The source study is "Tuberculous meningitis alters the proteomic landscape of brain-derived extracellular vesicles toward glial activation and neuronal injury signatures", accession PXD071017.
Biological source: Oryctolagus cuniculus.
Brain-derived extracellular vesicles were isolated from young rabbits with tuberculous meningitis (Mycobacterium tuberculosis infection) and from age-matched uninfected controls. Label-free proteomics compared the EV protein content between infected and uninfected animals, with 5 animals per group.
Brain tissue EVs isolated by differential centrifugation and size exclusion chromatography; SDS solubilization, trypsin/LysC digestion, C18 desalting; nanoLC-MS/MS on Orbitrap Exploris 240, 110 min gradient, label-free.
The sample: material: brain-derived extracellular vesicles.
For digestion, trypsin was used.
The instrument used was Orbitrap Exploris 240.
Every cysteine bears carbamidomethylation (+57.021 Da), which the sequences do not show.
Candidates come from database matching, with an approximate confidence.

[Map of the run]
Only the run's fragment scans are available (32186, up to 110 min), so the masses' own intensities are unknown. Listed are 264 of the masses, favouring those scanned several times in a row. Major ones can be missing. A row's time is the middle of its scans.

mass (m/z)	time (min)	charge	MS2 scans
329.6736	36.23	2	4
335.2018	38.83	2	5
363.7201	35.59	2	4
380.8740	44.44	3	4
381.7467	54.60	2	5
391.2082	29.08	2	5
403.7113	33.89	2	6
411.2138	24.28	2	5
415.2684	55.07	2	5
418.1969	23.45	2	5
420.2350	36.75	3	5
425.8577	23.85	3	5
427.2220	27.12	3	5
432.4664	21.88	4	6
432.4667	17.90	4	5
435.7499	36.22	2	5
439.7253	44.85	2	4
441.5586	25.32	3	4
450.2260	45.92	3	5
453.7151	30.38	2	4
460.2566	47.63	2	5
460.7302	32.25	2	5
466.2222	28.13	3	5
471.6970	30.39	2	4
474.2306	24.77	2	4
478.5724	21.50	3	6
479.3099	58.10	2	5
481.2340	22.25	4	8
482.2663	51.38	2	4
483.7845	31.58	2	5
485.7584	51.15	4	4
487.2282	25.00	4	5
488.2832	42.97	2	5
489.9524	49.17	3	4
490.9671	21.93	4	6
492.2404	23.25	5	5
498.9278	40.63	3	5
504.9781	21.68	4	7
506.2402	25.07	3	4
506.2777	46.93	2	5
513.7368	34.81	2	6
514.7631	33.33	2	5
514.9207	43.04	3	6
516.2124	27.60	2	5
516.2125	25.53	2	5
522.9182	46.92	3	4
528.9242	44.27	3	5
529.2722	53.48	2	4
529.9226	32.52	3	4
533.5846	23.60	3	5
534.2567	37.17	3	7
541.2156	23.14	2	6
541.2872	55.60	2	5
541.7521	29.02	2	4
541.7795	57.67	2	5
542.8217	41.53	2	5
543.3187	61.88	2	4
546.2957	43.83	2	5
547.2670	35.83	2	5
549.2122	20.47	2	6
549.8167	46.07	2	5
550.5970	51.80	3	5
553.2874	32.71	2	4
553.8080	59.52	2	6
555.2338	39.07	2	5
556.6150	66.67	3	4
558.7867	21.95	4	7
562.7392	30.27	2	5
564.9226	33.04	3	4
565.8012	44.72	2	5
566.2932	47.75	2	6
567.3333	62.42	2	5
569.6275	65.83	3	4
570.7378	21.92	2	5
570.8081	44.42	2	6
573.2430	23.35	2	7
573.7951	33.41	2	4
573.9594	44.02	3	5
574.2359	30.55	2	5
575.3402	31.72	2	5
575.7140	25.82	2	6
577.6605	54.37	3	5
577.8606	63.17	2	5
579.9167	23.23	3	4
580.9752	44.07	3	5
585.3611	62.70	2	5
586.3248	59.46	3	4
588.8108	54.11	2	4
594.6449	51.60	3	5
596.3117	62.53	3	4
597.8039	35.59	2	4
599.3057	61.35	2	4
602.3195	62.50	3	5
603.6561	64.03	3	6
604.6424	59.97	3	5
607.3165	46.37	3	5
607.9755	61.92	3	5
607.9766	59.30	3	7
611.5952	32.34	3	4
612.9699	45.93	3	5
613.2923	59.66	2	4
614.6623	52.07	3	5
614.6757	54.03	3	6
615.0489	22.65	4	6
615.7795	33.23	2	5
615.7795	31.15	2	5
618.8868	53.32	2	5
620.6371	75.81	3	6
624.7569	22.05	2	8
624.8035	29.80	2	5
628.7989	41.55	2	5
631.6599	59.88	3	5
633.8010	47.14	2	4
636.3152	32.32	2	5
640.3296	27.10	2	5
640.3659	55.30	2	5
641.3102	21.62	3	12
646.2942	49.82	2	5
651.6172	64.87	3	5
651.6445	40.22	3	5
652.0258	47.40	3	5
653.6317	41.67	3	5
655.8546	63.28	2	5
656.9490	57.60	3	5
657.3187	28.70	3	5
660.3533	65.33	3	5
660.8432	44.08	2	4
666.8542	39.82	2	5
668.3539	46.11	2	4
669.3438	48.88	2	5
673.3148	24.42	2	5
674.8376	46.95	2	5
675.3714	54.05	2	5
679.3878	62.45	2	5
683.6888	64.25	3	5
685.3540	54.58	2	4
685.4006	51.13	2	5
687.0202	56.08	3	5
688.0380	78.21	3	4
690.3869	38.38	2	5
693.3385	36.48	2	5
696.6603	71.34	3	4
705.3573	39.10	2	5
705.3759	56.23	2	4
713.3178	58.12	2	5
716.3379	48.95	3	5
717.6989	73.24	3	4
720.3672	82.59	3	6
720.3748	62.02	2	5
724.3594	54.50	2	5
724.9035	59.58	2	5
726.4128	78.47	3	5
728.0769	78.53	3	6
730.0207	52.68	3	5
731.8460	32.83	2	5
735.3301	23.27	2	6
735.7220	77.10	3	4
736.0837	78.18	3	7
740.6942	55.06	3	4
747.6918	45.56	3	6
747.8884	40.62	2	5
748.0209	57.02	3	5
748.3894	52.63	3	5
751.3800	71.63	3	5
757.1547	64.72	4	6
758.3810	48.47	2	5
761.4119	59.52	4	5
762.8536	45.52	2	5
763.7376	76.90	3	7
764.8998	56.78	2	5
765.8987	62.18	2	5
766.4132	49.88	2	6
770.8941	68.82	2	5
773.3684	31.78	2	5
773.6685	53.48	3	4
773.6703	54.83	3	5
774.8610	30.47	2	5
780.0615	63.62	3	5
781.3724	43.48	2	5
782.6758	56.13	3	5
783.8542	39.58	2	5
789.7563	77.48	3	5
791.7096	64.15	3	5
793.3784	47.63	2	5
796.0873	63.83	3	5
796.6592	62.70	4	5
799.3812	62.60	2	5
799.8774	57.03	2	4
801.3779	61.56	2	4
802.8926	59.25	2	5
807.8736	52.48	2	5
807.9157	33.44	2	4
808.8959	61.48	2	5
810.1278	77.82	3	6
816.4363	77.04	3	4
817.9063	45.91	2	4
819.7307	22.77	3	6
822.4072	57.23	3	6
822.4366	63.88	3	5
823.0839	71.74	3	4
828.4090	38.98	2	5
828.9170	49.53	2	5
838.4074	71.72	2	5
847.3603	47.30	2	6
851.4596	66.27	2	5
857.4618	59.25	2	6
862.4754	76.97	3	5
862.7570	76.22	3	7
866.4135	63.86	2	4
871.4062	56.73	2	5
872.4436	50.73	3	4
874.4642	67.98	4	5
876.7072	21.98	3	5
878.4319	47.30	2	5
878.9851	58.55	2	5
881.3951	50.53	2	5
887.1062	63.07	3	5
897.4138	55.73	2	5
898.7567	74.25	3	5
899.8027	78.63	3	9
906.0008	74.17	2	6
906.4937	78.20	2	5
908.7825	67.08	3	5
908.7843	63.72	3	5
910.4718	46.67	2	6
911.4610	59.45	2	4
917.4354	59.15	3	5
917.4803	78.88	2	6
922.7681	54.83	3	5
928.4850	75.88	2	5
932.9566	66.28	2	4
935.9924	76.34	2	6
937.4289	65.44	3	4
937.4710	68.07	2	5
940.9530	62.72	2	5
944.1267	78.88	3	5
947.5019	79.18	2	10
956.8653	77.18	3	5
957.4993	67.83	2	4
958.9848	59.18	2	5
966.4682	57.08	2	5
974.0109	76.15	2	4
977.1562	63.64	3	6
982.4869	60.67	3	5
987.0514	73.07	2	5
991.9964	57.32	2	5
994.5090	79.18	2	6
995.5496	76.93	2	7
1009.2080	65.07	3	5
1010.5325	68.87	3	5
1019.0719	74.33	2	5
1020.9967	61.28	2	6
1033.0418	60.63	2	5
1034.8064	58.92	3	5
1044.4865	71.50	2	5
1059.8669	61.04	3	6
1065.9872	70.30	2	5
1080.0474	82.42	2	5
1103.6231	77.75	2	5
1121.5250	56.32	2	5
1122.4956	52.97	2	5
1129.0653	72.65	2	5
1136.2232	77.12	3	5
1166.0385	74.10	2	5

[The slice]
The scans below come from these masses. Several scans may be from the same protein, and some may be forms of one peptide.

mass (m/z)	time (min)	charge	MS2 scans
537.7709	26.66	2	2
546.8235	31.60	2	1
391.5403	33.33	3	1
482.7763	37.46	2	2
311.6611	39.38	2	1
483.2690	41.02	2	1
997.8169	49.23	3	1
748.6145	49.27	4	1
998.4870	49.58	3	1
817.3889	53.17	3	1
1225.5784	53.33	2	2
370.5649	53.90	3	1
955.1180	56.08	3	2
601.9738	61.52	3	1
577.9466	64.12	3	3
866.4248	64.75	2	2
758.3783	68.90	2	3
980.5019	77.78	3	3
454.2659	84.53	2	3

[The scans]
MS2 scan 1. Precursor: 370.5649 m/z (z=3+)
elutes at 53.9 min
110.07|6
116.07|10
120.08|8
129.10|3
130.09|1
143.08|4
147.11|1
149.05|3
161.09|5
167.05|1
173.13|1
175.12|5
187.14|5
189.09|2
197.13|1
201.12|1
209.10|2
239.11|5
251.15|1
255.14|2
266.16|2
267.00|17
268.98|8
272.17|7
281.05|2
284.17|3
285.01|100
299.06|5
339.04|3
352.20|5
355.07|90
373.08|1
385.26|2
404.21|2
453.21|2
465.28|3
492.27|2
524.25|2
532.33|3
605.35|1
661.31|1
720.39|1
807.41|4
Best match: THILLFLPR - fairly confident, 90%
From: Protein disulfide-isomerase (P4HB, P21195)
Ions assigned: 175.12 (y1); 272.17 (y2); 385.26 (y3); 532.33 (y4); 239.11 (b2); 352.20 (b3); 465.28 (b4); 255.14 (y2-NH3); 110.07 (imm H); 120.08 (imm F)

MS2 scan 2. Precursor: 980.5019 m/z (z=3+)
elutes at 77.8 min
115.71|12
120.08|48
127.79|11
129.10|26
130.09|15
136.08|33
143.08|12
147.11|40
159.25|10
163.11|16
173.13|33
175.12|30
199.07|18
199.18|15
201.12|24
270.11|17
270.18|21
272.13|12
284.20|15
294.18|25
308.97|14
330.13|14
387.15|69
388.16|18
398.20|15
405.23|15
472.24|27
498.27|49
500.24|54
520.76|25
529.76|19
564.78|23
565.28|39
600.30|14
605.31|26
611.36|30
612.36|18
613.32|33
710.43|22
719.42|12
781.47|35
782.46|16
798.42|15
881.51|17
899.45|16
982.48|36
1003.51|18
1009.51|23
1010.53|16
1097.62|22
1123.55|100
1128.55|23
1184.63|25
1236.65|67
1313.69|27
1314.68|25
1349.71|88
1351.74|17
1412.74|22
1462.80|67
Best match: TGPAATTLADSAAAESLVESSEVAVIGFFK - fairly confident, 90%
From: Protein disulfide-isomerase (P4HB, P21195)
Ions assigned: 147.11 (y1); 294.18 (y2); 498.27 (y4); 611.36 (y5); 710.43 (y6); 781.47 (y7); 398.20 (b5); 600.30 (b7); 899.45 (b10); 1128.55 (b13); 129.10 (y1-H2O); 130.09 (y1-NH3); 270.18 (VAV internal); 272.13 (AAE internal); 284.20 (AVI internal); 120.08 (imm F)

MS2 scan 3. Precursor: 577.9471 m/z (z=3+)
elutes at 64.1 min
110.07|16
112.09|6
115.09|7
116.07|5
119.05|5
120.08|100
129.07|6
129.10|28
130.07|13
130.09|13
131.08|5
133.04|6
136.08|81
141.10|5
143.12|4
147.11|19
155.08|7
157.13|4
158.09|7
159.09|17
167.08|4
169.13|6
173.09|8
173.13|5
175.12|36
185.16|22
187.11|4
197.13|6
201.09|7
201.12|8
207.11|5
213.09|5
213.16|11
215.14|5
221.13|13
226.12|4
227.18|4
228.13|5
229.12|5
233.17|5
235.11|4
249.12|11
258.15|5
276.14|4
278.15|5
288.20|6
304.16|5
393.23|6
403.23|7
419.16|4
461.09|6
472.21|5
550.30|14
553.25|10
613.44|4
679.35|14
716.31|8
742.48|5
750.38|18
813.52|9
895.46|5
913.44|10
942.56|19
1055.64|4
Best match: TFVQEDVYAEFVER - confident, 99%
From: aldehyde dehydrogenase (NAD(+)) (ALDH2, A0A5F9DBD2)
Ions assigned: 175.12 (y1); 304.16 (y2); 403.23 (y3); 550.30 (y4); 679.35 (y5); 750.38 (y6); 913.44 (y7); 249.12 (b2); 158.09 (y1-NH3); 221.13 (a2); 173.09 (AE-CO internal); 201.09 (AE internal); 201.12 (VE-CO internal); 207.11 (YA-CO internal); 228.13 (VQ internal); 229.12 (VE internal); 235.11 (YA internal); 472.21 (VQED internal); 112.09 (imm R-NH3); 120.08 (imm F); 136.08 (imm Y)
Looks chimeric with: VLEAELLVLR, 2+, precursor 577.86. Ions: 213.16 (b2); 288.20 (y2); 613.44 (y5); 742.48 (y6); 813.52 (y7); 942.56 (y8); 1055.64 (y9)

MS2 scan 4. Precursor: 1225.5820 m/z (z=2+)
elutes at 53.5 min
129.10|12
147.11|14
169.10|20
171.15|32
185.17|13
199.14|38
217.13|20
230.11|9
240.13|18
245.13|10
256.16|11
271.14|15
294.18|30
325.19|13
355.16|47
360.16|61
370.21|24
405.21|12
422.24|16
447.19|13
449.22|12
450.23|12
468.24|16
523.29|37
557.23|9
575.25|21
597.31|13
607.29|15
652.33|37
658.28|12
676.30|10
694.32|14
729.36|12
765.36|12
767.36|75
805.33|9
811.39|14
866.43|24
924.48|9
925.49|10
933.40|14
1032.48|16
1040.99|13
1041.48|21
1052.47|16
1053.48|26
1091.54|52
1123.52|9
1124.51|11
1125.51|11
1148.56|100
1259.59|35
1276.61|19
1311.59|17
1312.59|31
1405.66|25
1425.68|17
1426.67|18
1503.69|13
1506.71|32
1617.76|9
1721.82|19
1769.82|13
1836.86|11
Best match: VVGNPFDSQTEQGPQVDETQFK - confident, 99%
From: aldehyde dehydrogenase (NAD(+)) (ALDH2, A0A5F9DBD2)
Ions assigned: 147.11 (y1); 294.18 (y2); 422.24 (y3); 523.29 (y4); 652.33 (y5); 767.36 (y6); 866.43 (y7); 1091.54 (y9); 1148.56 (y10); 1276.61 (y11); 1405.66 (y12); 1506.71 (y13); 1721.82 (y15); 1836.86 (y16); 1040.99 (y18++); 199.14 (b2); 256.16 (b3); 370.21 (b4); 729.36 (b7); 129.10 (y1-H2O); 405.21 (y3-NH3); 1259.59 (y11-NH3); 694.32 (y12-H2O++); 1617.76 (y14-NH3); 1032.48 (y18-NH3++); 450.23 (b5-NH3); 597.31 (b6-NH3); 171.15 (a2); 217.13 (PF-CO internal); 230.11 (QT internal); 245.13 (PF internal); 271.14 (VGN internal); 325.19 (PQV internal); 360.16 (PFD internal); 447.19 (PFDS internal); 575.25 (PFDSQ internal)

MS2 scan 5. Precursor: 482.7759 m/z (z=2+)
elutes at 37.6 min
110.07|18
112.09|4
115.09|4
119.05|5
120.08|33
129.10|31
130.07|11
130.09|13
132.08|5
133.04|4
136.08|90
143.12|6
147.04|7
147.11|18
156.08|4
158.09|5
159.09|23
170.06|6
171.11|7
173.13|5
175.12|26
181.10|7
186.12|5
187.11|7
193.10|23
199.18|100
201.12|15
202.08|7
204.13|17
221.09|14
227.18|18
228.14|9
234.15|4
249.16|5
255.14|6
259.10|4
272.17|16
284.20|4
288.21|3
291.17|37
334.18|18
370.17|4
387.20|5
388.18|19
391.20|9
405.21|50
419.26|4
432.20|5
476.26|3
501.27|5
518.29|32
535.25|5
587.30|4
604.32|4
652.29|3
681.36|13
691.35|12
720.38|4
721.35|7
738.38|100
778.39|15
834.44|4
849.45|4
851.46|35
Best match: ILGYINSGK - confident, 99%
From: aldehyde dehydrogenase (NAD(+)) (ALDH2, A0A5F9DBD2)
Ions assigned: 147.11 (y1); 204.13 (y2); 291.17 (y3); 405.21 (y4); 518.29 (y5); 681.36 (y6); 738.38 (y7); 851.46 (y8); 227.18 (b2); 284.20 (b3); 129.10 (y1-H2O); 130.09 (y1-NH3); 186.12 (y2-H2O); 187.11 (y2-NH3); 387.20 (y4-H2O); 388.18 (y4-NH3); 501.27 (y5-NH3); 721.35 (y7-NH3); 834.44 (y8-NH3); 199.18 (a2); 143.12 (LG-CO internal); 171.11 (LG internal); 193.10 (GY-CO internal); 202.08 (NS internal); 221.09 (GY internal); 228.14 (IN internal); 259.10 (NSG internal); 334.18 (LGY internal); 136.08 (imm Y)

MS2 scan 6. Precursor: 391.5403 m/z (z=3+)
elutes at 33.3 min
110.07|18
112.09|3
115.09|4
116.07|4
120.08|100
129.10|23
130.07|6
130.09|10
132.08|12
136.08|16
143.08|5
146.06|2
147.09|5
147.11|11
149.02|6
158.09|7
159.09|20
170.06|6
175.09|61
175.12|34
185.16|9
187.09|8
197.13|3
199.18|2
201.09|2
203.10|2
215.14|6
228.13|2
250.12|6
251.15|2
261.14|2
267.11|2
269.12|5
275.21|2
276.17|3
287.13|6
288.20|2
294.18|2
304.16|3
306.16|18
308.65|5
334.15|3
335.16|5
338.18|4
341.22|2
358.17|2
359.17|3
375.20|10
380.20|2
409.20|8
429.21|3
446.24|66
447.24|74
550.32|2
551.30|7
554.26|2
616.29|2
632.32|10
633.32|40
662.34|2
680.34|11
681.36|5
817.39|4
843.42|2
Best match: IELHETQFR - leaning, 65%; else LAEARWAAER - doubtful, 15%; else none of these - doubtful, 20%
From: Calcipressin-2 (RCAN2, G1TRD0), if the peptide is right
Ions assigned (top candidate): 175.12 (y1); 551.30 (y4); 680.34 (y5); 817.39 (y6); 409.20 (y6++); 158.09 (y1-NH3); 215.14 (a2); 110.07 (imm H); 112.09 (imm R-NH3); 120.08 (imm F)

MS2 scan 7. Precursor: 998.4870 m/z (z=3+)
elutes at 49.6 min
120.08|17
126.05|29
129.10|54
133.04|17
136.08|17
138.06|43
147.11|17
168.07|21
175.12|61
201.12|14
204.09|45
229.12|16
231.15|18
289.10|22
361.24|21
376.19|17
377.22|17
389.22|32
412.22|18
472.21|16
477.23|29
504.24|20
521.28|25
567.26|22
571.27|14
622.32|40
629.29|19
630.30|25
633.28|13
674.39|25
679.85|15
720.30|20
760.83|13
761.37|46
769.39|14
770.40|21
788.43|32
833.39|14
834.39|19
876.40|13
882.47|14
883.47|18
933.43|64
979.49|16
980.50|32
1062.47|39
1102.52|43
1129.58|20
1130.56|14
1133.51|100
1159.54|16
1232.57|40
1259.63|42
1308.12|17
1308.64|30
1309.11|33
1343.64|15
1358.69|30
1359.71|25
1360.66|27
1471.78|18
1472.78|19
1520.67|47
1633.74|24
Best match: KTFPTVNPSTGEVICQVAEGDKEDVDR selected as M+2 - confident, 99%
From: aldehyde dehydrogenase (NAD(+)) (ALDH2, A0A5F9DBD2)
Ions assigned: 175.12 (y1); 389.22 (y3); 504.24 (y4); 633.28 (y5); 761.37 (y6); 876.40 (y7); 933.43 (y8); 1062.47 (y9); 1133.51 (y10); 567.26 (y10++); 1232.57 (y11); 1360.66 (y12); 1520.67 (y13); 760.83 (y13++); 1633.74 (y14); 1102.52 (y20++); 1159.54 (y21++); 1308.12 (y24++); 377.22 (b3); 674.39 (b6); 788.43 (b7); 1259.63 (b12); 1358.69 (b13); 679.85 (b13++); 1471.78 (b14); 770.40 (b7-H2O); 201.12 (TV internal); 229.12 (EV internal); 289.10 (CQ internal); 412.22 (PTVN internal); 472.21 (PSTGE internal); 571.27 (PSTGEV internal); 120.08 (imm F); 133.04 (imm C(cam)); 1472.78 (b14 M+1)

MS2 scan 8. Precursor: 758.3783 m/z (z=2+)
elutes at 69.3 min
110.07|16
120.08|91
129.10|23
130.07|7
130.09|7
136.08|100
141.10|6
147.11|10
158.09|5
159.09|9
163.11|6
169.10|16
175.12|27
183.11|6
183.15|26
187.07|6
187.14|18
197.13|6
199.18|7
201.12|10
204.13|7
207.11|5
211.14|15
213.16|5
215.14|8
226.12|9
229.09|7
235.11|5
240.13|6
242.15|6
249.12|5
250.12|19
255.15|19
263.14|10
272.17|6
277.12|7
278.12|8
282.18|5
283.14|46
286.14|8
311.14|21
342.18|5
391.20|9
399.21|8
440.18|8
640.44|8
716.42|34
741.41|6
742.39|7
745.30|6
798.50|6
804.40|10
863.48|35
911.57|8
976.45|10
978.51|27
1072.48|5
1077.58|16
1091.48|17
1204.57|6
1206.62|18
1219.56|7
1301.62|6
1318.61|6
Best match: TIPIDGDFFSFTR - confident, 99%
From: aldehyde dehydrogenase (NAD(+)) (ALDH2, A0A5F9DBD2)
Ions assigned: 175.12 (y1); 804.40 (y6); 976.45 (y8); 1091.48 (y9); 1204.57 (y10); 1301.62 (y11); 215.14 (b2); 158.09 (y1-NH3); 197.13 (b2-H2O); 187.14 (a2); 286.14 (IDG internal); 120.08 (imm F)

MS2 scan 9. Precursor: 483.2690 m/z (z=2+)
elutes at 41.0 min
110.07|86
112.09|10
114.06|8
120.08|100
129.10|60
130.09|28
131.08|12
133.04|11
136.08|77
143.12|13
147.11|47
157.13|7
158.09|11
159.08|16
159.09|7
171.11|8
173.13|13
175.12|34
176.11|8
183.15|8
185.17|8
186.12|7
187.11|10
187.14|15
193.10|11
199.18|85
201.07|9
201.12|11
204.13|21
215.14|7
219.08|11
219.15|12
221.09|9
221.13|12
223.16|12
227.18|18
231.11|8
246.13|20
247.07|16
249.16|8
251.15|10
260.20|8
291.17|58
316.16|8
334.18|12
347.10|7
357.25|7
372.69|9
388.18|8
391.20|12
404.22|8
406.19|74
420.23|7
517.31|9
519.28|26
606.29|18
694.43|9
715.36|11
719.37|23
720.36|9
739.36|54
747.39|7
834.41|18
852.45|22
Against scan 5, the neutral mass is about 0.99 Da heavier. Shared peaks include that scan's b2, y1, y2 and y3. Moved by the same mass: scan 5's y4 to 406.19, y5 to 519.28, y7 to 739.36, y8 to 852.45.
Best match: ILGYIN[Deamidated]SGK - confident, 99%
From: aldehyde dehydrogenase (NAD(+)) (ALDH2, A0A5F9DBD2)
Ions assigned: 147.11 (y1); 204.13 (y2); 291.17 (y3); 406.19 (y4); 519.28 (y5); 739.36 (y7); 852.45 (y8); 227.18 (b2); 129.10 (y1-H2O); 130.09 (y1-NH3); 186.12 (y2-H2O); 187.11 (y2-NH3); 388.18 (y4-H2O); 199.18 (a2); 143.12 (LG-CO internal); 171.11 (LG internal); 193.10 (GY-CO internal); 221.09 (GY internal); 334.18 (LGY internal); 136.08 (imm Y)

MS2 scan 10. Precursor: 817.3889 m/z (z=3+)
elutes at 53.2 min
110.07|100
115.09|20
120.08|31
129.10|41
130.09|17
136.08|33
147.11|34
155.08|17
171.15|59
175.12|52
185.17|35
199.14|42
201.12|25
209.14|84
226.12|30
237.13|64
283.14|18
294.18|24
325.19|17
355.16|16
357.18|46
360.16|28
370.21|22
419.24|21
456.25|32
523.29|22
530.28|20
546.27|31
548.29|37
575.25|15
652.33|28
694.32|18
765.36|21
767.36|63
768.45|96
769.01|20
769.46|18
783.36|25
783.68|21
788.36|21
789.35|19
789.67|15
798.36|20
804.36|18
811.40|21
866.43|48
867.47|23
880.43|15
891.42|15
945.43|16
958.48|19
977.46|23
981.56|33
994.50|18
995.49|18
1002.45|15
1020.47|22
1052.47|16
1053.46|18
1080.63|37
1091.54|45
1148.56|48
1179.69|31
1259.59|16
Same neutral mass as scan 4, in a different charge state and at about the same time. Shared peaks include scan 4's y1, y2, y4, y5, y6, y7, y9 and y10.
Best match: VVGNPFDSQTEQGPQVDETQFK - confident, 99%
From: aldehyde dehydrogenase (NAD(+)) (ALDH2, A0A5F9DBD2)
Ions assigned: 147.11 (y1); 294.18 (y2); 523.29 (y4); 652.33 (y5); 767.36 (y6); 866.43 (y7); 994.50 (y8); 1091.54 (y9); 546.27 (y9++); 1148.56 (y10); 199.14 (b2); 370.21 (b4); 129.10 (y1-H2O); 130.09 (y1-NH3); 977.46 (y8-NH3); 1259.59 (y11-NH3); 694.32 (y12-H2O++); 171.15 (a2); 811.40 (p-H2O+++); 283.14 (QGP internal); 325.19 (PQV internal); 360.16 (PFD internal); 575.25 (PFDSQ internal); 120.08 (imm F)

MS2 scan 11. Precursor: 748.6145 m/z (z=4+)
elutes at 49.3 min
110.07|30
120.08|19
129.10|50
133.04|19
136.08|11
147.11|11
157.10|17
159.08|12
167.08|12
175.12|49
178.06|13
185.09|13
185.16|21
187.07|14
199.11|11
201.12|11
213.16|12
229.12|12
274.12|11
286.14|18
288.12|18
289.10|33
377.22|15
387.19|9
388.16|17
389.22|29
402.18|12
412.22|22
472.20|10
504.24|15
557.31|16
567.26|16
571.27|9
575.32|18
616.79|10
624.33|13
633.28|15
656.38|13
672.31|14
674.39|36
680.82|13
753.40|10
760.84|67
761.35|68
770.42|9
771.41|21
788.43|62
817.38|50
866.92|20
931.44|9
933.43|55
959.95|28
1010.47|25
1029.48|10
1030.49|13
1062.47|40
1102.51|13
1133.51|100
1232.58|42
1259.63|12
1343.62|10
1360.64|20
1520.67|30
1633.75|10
Best match: KTFPTVNPSTGEVICQVAEGDKEDVDR - confident, 99%
From: aldehyde dehydrogenase (NAD(+)) (ALDH2, A0A5F9DBD2)
Ions assigned: 175.12 (y1); 389.22 (y3); 504.24 (y4); 633.28 (y5); 933.43 (y8); 1062.47 (y9); 1133.51 (y10); 567.26 (y10++); 1232.58 (y11); 616.79 (y11++); 1360.64 (y12); 680.82 (y12++); 1520.67 (y13); 760.84 (y13++); 1633.75 (y14); 817.38 (y14++); 866.92 (y15++); 931.44 (y16++); 959.95 (y17++); 1010.47 (y18++); 1102.51 (y20++); 377.22 (b3); 575.32 (b5); 674.39 (b6); 788.43 (b7); 1259.63 (b12); 1343.62 (y12-NH3); 672.31 (y12-NH3++); 557.31 (b5-H2O); 656.38 (b6-H2O); 770.42 (b7-H2O); 771.41 (b7-NH3); 157.10 (PS-CO internal); 159.08 (TG internal); 167.08 (PS-H2O internal); 185.09 (PS internal); 185.16 (VI-CO internal); 187.07 (GE internal); 199.11 (PT internal); 201.12 (TV internal); 213.16 (VI internal); 229.12 (EV internal); 274.12 (IC internal); 286.14 (PST internal); 288.12 (TGE internal); 289.10 (CQ internal); 387.19 (TGEV internal); 388.16 (CQV internal); 402.18 (ICQ internal); 412.22 (PTVN internal); 472.20 (PSTGE internal); 571.27 (PSTGEV internal); 120.08 (imm F); 133.04 (imm C(cam))

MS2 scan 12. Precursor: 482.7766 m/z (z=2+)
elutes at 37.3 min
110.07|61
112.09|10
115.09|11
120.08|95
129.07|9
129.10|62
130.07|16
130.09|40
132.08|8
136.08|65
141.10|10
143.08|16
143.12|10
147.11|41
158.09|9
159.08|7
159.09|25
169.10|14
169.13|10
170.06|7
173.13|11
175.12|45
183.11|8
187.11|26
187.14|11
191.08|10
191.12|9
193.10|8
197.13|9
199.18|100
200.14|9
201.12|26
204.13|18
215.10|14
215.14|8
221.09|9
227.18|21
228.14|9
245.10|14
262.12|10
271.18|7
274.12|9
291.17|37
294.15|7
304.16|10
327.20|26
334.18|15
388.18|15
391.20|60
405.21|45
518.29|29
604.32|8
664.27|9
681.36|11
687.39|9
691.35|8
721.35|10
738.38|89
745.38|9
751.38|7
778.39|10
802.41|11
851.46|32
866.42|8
The same precursor as scan 5 and at about the same time. The peaks in common include that scan's y1, y2, y3, y4, y5, y6, y7 and y8.
Best match: ILGYINSGK - confident, 99%
From: aldehyde dehydrogenase (NAD(+)) (ALDH2, A0A5F9DBD2)
Ions assigned: 147.11 (y1); 204.13 (y2); 291.17 (y3); 405.21 (y4); 518.29 (y5); 681.36 (y6); 738.38 (y7); 851.46 (y8); 227.18 (b2); 129.10 (y1-H2O); 130.09 (y1-NH3); 187.11 (y2-NH3); 388.18 (y4-NH3); 721.35 (y7-NH3); 199.18 (a2); 200.14 (IN-CO internal); 221.09 (GY internal); 228.14 (IN internal); 334.18 (LGY internal); 391.20 (YIN internal); 136.08 (imm Y)

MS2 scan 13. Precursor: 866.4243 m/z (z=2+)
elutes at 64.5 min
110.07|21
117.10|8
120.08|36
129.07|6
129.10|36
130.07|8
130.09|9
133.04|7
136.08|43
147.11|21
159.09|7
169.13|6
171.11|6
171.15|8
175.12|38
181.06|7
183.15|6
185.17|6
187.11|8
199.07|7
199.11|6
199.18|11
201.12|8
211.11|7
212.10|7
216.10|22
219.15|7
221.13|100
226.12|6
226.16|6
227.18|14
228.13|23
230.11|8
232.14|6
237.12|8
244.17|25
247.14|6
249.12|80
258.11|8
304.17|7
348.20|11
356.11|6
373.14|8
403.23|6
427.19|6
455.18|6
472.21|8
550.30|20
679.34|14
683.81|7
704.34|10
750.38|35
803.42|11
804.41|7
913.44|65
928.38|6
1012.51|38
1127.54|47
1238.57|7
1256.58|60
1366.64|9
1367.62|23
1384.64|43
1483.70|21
Same neutral mass as scan 3, at another charge and at about the same time. Recurring here: scan 3's b2, y1, y2, y3, y4, y5, y6 and y7.
Best match: TFVQEDVYAEFVER - fairly confident, 90%
From: aldehyde dehydrogenase (NAD(+)) (ALDH2, A0A5F9DBD2)
Ions assigned: 175.12 (y1); 304.17 (y2); 403.23 (y3); 550.30 (y4); 679.34 (y5); 750.38 (y6); 913.44 (y7); 1012.51 (y8); 1127.54 (y9); 1256.58 (y10); 1384.64 (y11); 1483.70 (y12); 249.12 (b2); 348.20 (b3); 1238.57 (y10-H2O); 1366.64 (y11-H2O); 1367.62 (y11-NH3); 683.81 (y11-H2O++); 221.13 (a2); 219.15 (FV-CO internal); 228.13 (VQ internal); 230.11 (QE-CO internal); 247.14 (FV internal); 258.11 (QE internal); 373.14 (QED internal); 472.21 (VQED internal); 120.08 (imm F); 136.08 (imm Y)

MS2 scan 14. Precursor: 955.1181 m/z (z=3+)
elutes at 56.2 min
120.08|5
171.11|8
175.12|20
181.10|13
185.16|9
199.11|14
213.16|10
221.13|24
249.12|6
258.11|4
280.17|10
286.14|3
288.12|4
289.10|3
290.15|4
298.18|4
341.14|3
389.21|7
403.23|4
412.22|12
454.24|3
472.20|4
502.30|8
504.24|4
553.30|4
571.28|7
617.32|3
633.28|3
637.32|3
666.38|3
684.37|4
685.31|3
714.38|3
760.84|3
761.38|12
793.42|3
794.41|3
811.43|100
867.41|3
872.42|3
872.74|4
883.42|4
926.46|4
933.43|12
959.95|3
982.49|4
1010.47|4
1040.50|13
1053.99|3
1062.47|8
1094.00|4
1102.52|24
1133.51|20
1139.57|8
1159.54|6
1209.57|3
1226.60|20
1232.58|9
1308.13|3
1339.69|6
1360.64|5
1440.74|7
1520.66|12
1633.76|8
Compared with scan 11, this peptide measures about 128.10 Da lighter. Recurring here: scan 11's y11, y12, y13, y13++, y14, y17++, y18++ and y20++. Shifted by that mass: that scan's b3 to 249.12 (b2 here).
Best match: TFPTVNPSTGEVICQVAEGDKEDVDR - confident, 99%
From: aldehyde dehydrogenase (NAD(+)) (ALDH2, A0A5F9DBD2)
Ions assigned: 175.12 (y1); 290.15 (y2); 389.21 (y3); 504.24 (y4); 633.28 (y5); 761.38 (y6); 933.43 (y8); 1062.47 (y9); 1133.51 (y10); 1232.58 (y11); 1360.64 (y12); 1520.66 (y13); 760.84 (y13++); 1633.76 (y14); 959.95 (y17++); 1010.47 (y18++); 1053.99 (y19++); 1102.52 (y20++); 1159.54 (y21++); 1308.13 (y24++); 872.42 (y24+++); 249.12 (b2); 1094.00 (y20-NH3++); 221.13 (a2); 258.11 (AEG internal); 280.17 (PTV-H2O internal); 286.14 (PST internal); 288.12 (TGE internal); 298.18 (PTV internal); 412.22 (PTVN internal); 120.08 (imm F)
Looks chimeric with: VLAGETLSVNDPPDVLDR, 2+, precursor 955.50. Ions: 213.16 (b2); 403.23 (y3); 502.30 (y4); 617.32 (y5); 714.38 (y6); 811.43 (y7); 926.46 (y8); 1040.50 (y9); 1139.57 (y10); 1226.60 (y11); 1339.69 (y12); 1440.74 (y13)

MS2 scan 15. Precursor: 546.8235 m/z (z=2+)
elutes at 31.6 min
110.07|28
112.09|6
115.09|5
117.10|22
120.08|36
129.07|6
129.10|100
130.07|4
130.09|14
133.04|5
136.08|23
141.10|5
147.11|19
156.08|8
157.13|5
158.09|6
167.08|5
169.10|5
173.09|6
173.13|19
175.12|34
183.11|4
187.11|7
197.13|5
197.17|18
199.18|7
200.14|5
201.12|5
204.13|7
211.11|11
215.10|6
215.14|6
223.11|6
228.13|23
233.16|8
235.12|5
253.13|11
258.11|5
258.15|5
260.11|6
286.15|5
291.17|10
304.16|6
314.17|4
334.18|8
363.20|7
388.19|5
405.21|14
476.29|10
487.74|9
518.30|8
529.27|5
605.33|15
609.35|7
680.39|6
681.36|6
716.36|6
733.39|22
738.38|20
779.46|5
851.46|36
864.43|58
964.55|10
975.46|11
Compared with scan 12, this peptide measures about 128.09 Da heavier. The peaks in common include that scan's y1, y2, y3, y4, y5, y6, y7 and y8.
Best match: KILGYINSGK - confident, 99%
From: aldehyde dehydrogenase (NAD(+)) (ALDH2, A0A5F9DBD2)
Ions assigned: 147.11 (y1); 204.13 (y2); 291.17 (y3); 405.21 (y4); 518.30 (y5); 681.36 (y6); 738.38 (y7); 851.46 (y8); 964.55 (y9); 129.10 (y1-H2O); 130.09 (y1-NH3); 187.11 (y2-NH3); 388.19 (y4-NH3); 334.18 (LGY internal); 136.08 (imm Y)
Looks chimeric with: VQMQELSTR, 2+, precursor 546.28. Ions: 175.12 (y1); 228.13 (b2); 363.20 (y3); 476.29 (y4); 605.33 (y5); 733.39 (y6); 864.43 (y7)

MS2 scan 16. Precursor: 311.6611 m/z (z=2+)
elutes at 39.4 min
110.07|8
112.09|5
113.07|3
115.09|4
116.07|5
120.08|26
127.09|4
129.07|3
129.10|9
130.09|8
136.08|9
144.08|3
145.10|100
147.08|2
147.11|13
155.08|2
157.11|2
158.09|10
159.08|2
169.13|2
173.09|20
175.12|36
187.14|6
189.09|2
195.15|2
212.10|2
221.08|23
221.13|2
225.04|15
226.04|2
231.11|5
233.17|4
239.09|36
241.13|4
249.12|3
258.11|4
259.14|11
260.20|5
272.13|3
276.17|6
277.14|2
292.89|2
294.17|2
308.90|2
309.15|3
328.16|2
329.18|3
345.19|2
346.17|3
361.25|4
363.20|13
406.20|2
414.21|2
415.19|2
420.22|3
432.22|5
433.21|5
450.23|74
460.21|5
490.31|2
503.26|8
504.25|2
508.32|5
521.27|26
Best match: unidentified

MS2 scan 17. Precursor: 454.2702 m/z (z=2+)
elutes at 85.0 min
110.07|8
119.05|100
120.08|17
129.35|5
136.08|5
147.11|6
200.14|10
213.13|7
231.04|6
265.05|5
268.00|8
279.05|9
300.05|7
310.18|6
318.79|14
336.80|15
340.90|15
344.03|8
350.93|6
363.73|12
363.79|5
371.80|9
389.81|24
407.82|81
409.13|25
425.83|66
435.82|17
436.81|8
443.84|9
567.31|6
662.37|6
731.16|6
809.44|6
Best match: none found

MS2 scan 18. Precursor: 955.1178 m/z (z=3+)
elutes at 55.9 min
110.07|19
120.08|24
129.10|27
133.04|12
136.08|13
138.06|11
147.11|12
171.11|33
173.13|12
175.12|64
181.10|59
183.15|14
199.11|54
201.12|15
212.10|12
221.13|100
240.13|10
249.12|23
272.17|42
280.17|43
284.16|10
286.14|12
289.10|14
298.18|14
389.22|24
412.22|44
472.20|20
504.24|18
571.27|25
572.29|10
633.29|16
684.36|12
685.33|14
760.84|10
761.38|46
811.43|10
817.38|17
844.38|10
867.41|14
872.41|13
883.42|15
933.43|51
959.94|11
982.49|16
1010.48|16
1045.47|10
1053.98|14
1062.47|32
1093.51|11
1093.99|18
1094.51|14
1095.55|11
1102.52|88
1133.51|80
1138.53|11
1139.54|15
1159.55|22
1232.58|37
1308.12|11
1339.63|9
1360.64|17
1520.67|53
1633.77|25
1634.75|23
Same precursor as scan 14 and at about the same time. Shared peaks include that scan's y13, y13++, y17++, y18++, y19++, y20++, y24++ and y24+++.
Best match: TFPTVNPSTGEVICQVAEGDKEDVDR - confident, 99%
From: aldehyde dehydrogenase (NAD(+)) (ALDH2, A0A5F9DBD2)
Ions assigned: 175.12 (y1); 389.22 (y3); 504.24 (y4); 633.29 (y5); 761.38 (y6); 933.43 (y8); 1062.47 (y9); 1133.51 (y10); 1232.58 (y11); 1360.64 (y12); 1520.67 (y13); 760.84 (y13++); 817.38 (y14++); 959.94 (y17++); 1010.48 (y18++); 1053.98 (y19++); 1102.52 (y20++); 1308.12 (y24++); 872.41 (y24+++); 249.12 (b2); 1045.47 (y19-NH3++); 1093.51 (y20-H2O++); 1093.99 (y20-NH3++); 221.13 (a2); 171.11 (VA internal); 173.13 (TV-CO internal); 181.10 (PT-H2O internal); 199.11 (PT internal); 201.12 (TV internal); 212.10 (NP internal); 280.17 (PTV-H2O internal); 286.14 (PST internal); 289.10 (CQ internal); 298.18 (PTV internal); 412.22 (PTVN internal); 472.20 (PSTGE internal); 571.27 (PSTGEV internal); 120.08 (imm F); 133.04 (imm C(cam))

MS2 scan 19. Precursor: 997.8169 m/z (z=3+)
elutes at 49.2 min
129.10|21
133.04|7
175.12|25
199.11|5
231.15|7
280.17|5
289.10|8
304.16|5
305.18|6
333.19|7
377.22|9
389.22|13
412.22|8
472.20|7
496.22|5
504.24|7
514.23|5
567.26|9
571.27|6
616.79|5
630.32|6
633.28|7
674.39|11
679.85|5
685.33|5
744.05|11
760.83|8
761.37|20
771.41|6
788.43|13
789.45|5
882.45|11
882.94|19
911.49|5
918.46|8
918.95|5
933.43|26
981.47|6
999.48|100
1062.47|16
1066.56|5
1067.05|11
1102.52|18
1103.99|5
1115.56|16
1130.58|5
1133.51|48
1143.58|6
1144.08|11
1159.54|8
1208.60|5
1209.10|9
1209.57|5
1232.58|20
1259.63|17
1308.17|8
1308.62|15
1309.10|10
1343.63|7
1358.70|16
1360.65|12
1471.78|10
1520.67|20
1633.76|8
The same neutral mass as scan 11, in a different charge state and at about the same time. Shared peaks include that scan's y10++, y11, y11++, y12, y13, y13++, y14 and y20++.
Best match: KTFPTVNPSTGEVICQVAEGDKEDVDR - confident, 99%
From: aldehyde dehydrogenase (NAD(+)) (ALDH2, A0A5F9DBD2)
Ions assigned: 175.12 (y1); 389.22 (y3); 504.24 (y4); 633.28 (y5); 761.37 (y6); 933.43 (y8); 1062.47 (y9); 1133.51 (y10); 567.26 (y10++); 1232.58 (y11); 616.79 (y11++); 1360.65 (y12); 1520.67 (y13); 760.83 (y13++); 1633.76 (y14); 1102.52 (y20++); 1159.54 (y21++); 377.22 (b3); 674.39 (b6); 788.43 (b7); 1130.58 (b11); 1259.63 (b12); 630.32 (b12++); 1358.70 (b13); 679.85 (b13++); 1471.78 (b14); 1343.63 (y12-NH3); 771.41 (b7-NH3); 199.11 (PT internal); 289.10 (CQ internal); 412.22 (PTVN internal); 472.20 (PSTGE internal); 571.27 (PSTGEV internal); 133.04 (imm C(cam))

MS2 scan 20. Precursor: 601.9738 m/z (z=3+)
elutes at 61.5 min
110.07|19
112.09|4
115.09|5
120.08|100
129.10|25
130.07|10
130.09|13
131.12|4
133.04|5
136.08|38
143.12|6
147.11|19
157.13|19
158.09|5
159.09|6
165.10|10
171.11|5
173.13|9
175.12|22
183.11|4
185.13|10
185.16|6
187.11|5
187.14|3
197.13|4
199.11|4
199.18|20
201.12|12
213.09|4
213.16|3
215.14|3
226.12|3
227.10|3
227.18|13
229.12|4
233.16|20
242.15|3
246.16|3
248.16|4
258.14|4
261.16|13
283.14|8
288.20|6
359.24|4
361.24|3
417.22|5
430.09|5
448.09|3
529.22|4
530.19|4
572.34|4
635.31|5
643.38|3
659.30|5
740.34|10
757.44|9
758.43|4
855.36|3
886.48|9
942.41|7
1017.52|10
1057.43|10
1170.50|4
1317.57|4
Best match: ILFIFIDSDHADNQR - confident, 99%
From: Protein disulfide-isomerase (P4HB, P21195)
Ions assigned: 175.12 (y1); 417.22 (y3); 740.34 (y6); 855.36 (y7); 942.41 (y8); 1057.43 (y9); 529.22 (y9++); 1170.50 (y10); 1317.57 (y11); 659.30 (y11++); 227.18 (b2); 158.09 (y1-NH3); 199.18 (a2); 110.07 (imm H); 112.09 (imm R-NH3); 120.08 (imm F)

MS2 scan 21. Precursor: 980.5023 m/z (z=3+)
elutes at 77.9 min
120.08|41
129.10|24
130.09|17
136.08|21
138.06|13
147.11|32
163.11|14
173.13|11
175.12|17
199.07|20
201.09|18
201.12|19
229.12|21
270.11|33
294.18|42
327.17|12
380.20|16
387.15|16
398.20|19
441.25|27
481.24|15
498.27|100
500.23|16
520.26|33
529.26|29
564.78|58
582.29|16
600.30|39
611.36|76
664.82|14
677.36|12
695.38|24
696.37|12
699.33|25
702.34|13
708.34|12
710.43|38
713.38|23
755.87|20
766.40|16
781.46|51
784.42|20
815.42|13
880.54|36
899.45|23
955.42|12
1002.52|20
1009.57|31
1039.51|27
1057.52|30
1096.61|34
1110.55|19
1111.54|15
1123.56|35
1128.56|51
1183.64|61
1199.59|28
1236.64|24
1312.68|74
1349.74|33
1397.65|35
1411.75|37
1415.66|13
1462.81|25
The same precursor as scan 2 and at about the same time. Shared peaks include scan 2's b10, b13, y1, y2, y4, y5, y6 and y7.
Best match: TGPAATTLADSAAAESLVESSEVAVIGFFK - confident, 99%
From: Protein disulfide-isomerase (P4HB, P21195)
Ions assigned: 147.11 (y1); 294.18 (y2); 441.25 (y3); 498.27 (y4); 611.36 (y5); 710.43 (y6); 781.46 (y7); 880.54 (y8); 1009.57 (y9); 1096.61 (y10); 1183.64 (y11); 1312.68 (y12); 1411.75 (y13); 327.17 (b4); 398.20 (b5); 600.30 (b7); 713.38 (b8); 784.42 (b9); 899.45 (b10); 1057.52 (b12); 1128.56 (b13); 1199.59 (b14); 1415.66 (b16); 129.10 (y1-H2O); 130.09 (y1-NH3); 380.20 (b5-H2O); 481.24 (b6-H2O); 582.29 (b7-H2O); 695.38 (b8-H2O); 766.40 (b9-H2O); 1039.51 (b12-H2O); 1110.55 (b13-H2O); 1397.65 (b16-H2O); 173.13 (SL-CO internal); 201.09 (AE internal); 201.12 (SL internal); 229.12 (VE internal); 120.08 (imm F)

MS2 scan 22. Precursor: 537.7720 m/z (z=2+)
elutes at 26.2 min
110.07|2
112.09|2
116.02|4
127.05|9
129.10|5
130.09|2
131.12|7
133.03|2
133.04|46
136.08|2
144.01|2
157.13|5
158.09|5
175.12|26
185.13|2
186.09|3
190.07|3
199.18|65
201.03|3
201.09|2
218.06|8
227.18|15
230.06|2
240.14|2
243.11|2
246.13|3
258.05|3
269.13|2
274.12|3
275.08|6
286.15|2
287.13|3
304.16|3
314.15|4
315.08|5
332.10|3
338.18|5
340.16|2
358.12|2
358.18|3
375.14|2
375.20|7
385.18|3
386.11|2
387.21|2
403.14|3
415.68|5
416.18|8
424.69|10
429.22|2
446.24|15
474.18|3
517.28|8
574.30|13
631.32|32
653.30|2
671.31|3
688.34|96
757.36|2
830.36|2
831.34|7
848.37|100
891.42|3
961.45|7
Best match: LLCGGGAAAER - confident, 99%
From: aldehyde dehydrogenase (NAD(+)) (ALDH2, A0A5F9DBD2)
Ions assigned: 175.12 (y1); 304.16 (y2); 375.20 (y3); 446.24 (y4); 517.28 (y5); 574.30 (y6); 631.32 (y7); 688.34 (y8); 848.37 (y9); 424.69 (y9++); 961.45 (y10); 227.18 (b2); 387.21 (b3); 158.09 (y1-NH3); 286.15 (y2-H2O); 287.13 (y2-NH3); 358.18 (y3-NH3); 671.31 (y8-NH3); 830.36 (y9-H2O); 831.34 (y9-NH3); 415.68 (y9-H2O++); 416.18 (y9-NH3++); 199.18 (a2); 186.09 (GGA internal); 190.07 (CG-CO internal); 201.09 (AE internal); 218.06 (CG internal); 243.11 (GGGA internal); 246.13 (LC-CO internal); 274.12 (LC internal); 275.08 (CGG internal); 332.10 (CGGG internal); 112.09 (imm R-NH3); 133.04 (imm C(cam))

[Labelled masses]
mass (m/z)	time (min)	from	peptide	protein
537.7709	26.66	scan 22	LLCGGGAAAER	ALDH2
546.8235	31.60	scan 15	KILGYINSGK	ALDH2
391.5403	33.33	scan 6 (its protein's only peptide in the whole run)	IELHETQFR (uncertain)	RCAN2, if the peptide is right (rests on one peptide)
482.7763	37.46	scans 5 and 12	ILGYINSGK	ALDH2
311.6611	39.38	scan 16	not assigned	-
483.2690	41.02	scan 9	ILGYIN[Deamidated]SGK	ALDH2
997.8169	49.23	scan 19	KTFPTVNPSTGEVICQVAEGDKEDVDR	ALDH2
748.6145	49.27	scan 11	KTFPTVNPSTGEVICQVAEGDKEDVDR	ALDH2
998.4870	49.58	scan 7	KTFPTVNPSTGEVICQVAEGDKEDVDR selected as M+2	ALDH2
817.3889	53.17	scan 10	VVGNPFDSQTEQGPQVDETQFK	ALDH2
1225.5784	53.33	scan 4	VVGNPFDSQTEQGPQVDETQFK	ALDH2
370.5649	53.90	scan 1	THILLFLPR	P4HB
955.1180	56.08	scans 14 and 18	TFPTVNPSTGEVICQVAEGDKEDVDR	ALDH2
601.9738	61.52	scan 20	ILFIFIDSDHADNQR	P4HB
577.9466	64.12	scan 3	TFVQEDVYAEFVER	ALDH2
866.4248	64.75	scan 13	TFVQEDVYAEFVER	ALDH2
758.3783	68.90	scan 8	TIPIDGDFFSFTR	ALDH2
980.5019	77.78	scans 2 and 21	TGPAATTLADSAAAESLVESSEVAVIGFFK	P4HB
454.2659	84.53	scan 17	not assigned	-

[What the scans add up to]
- Scans 1, 2, 20 and 21: 3 peptides of Protein disulfide-isomerase (P4HB, P21195). These scans cover residues 134-163, 256-264 and 287-301 of its 509 residues.
- Scans 3, 4, 5, 7, 8, 9, 10, 11, 12, 13, 14, 15, 18, 19 and 22: 8 peptides of aldehyde dehydrogenase (NAD(+)) (ALDH2, A0A5F9DBD2). These scans cover residues 56-82, 164-176, 329-342, 351-382 and 388-398 of its 671 residues.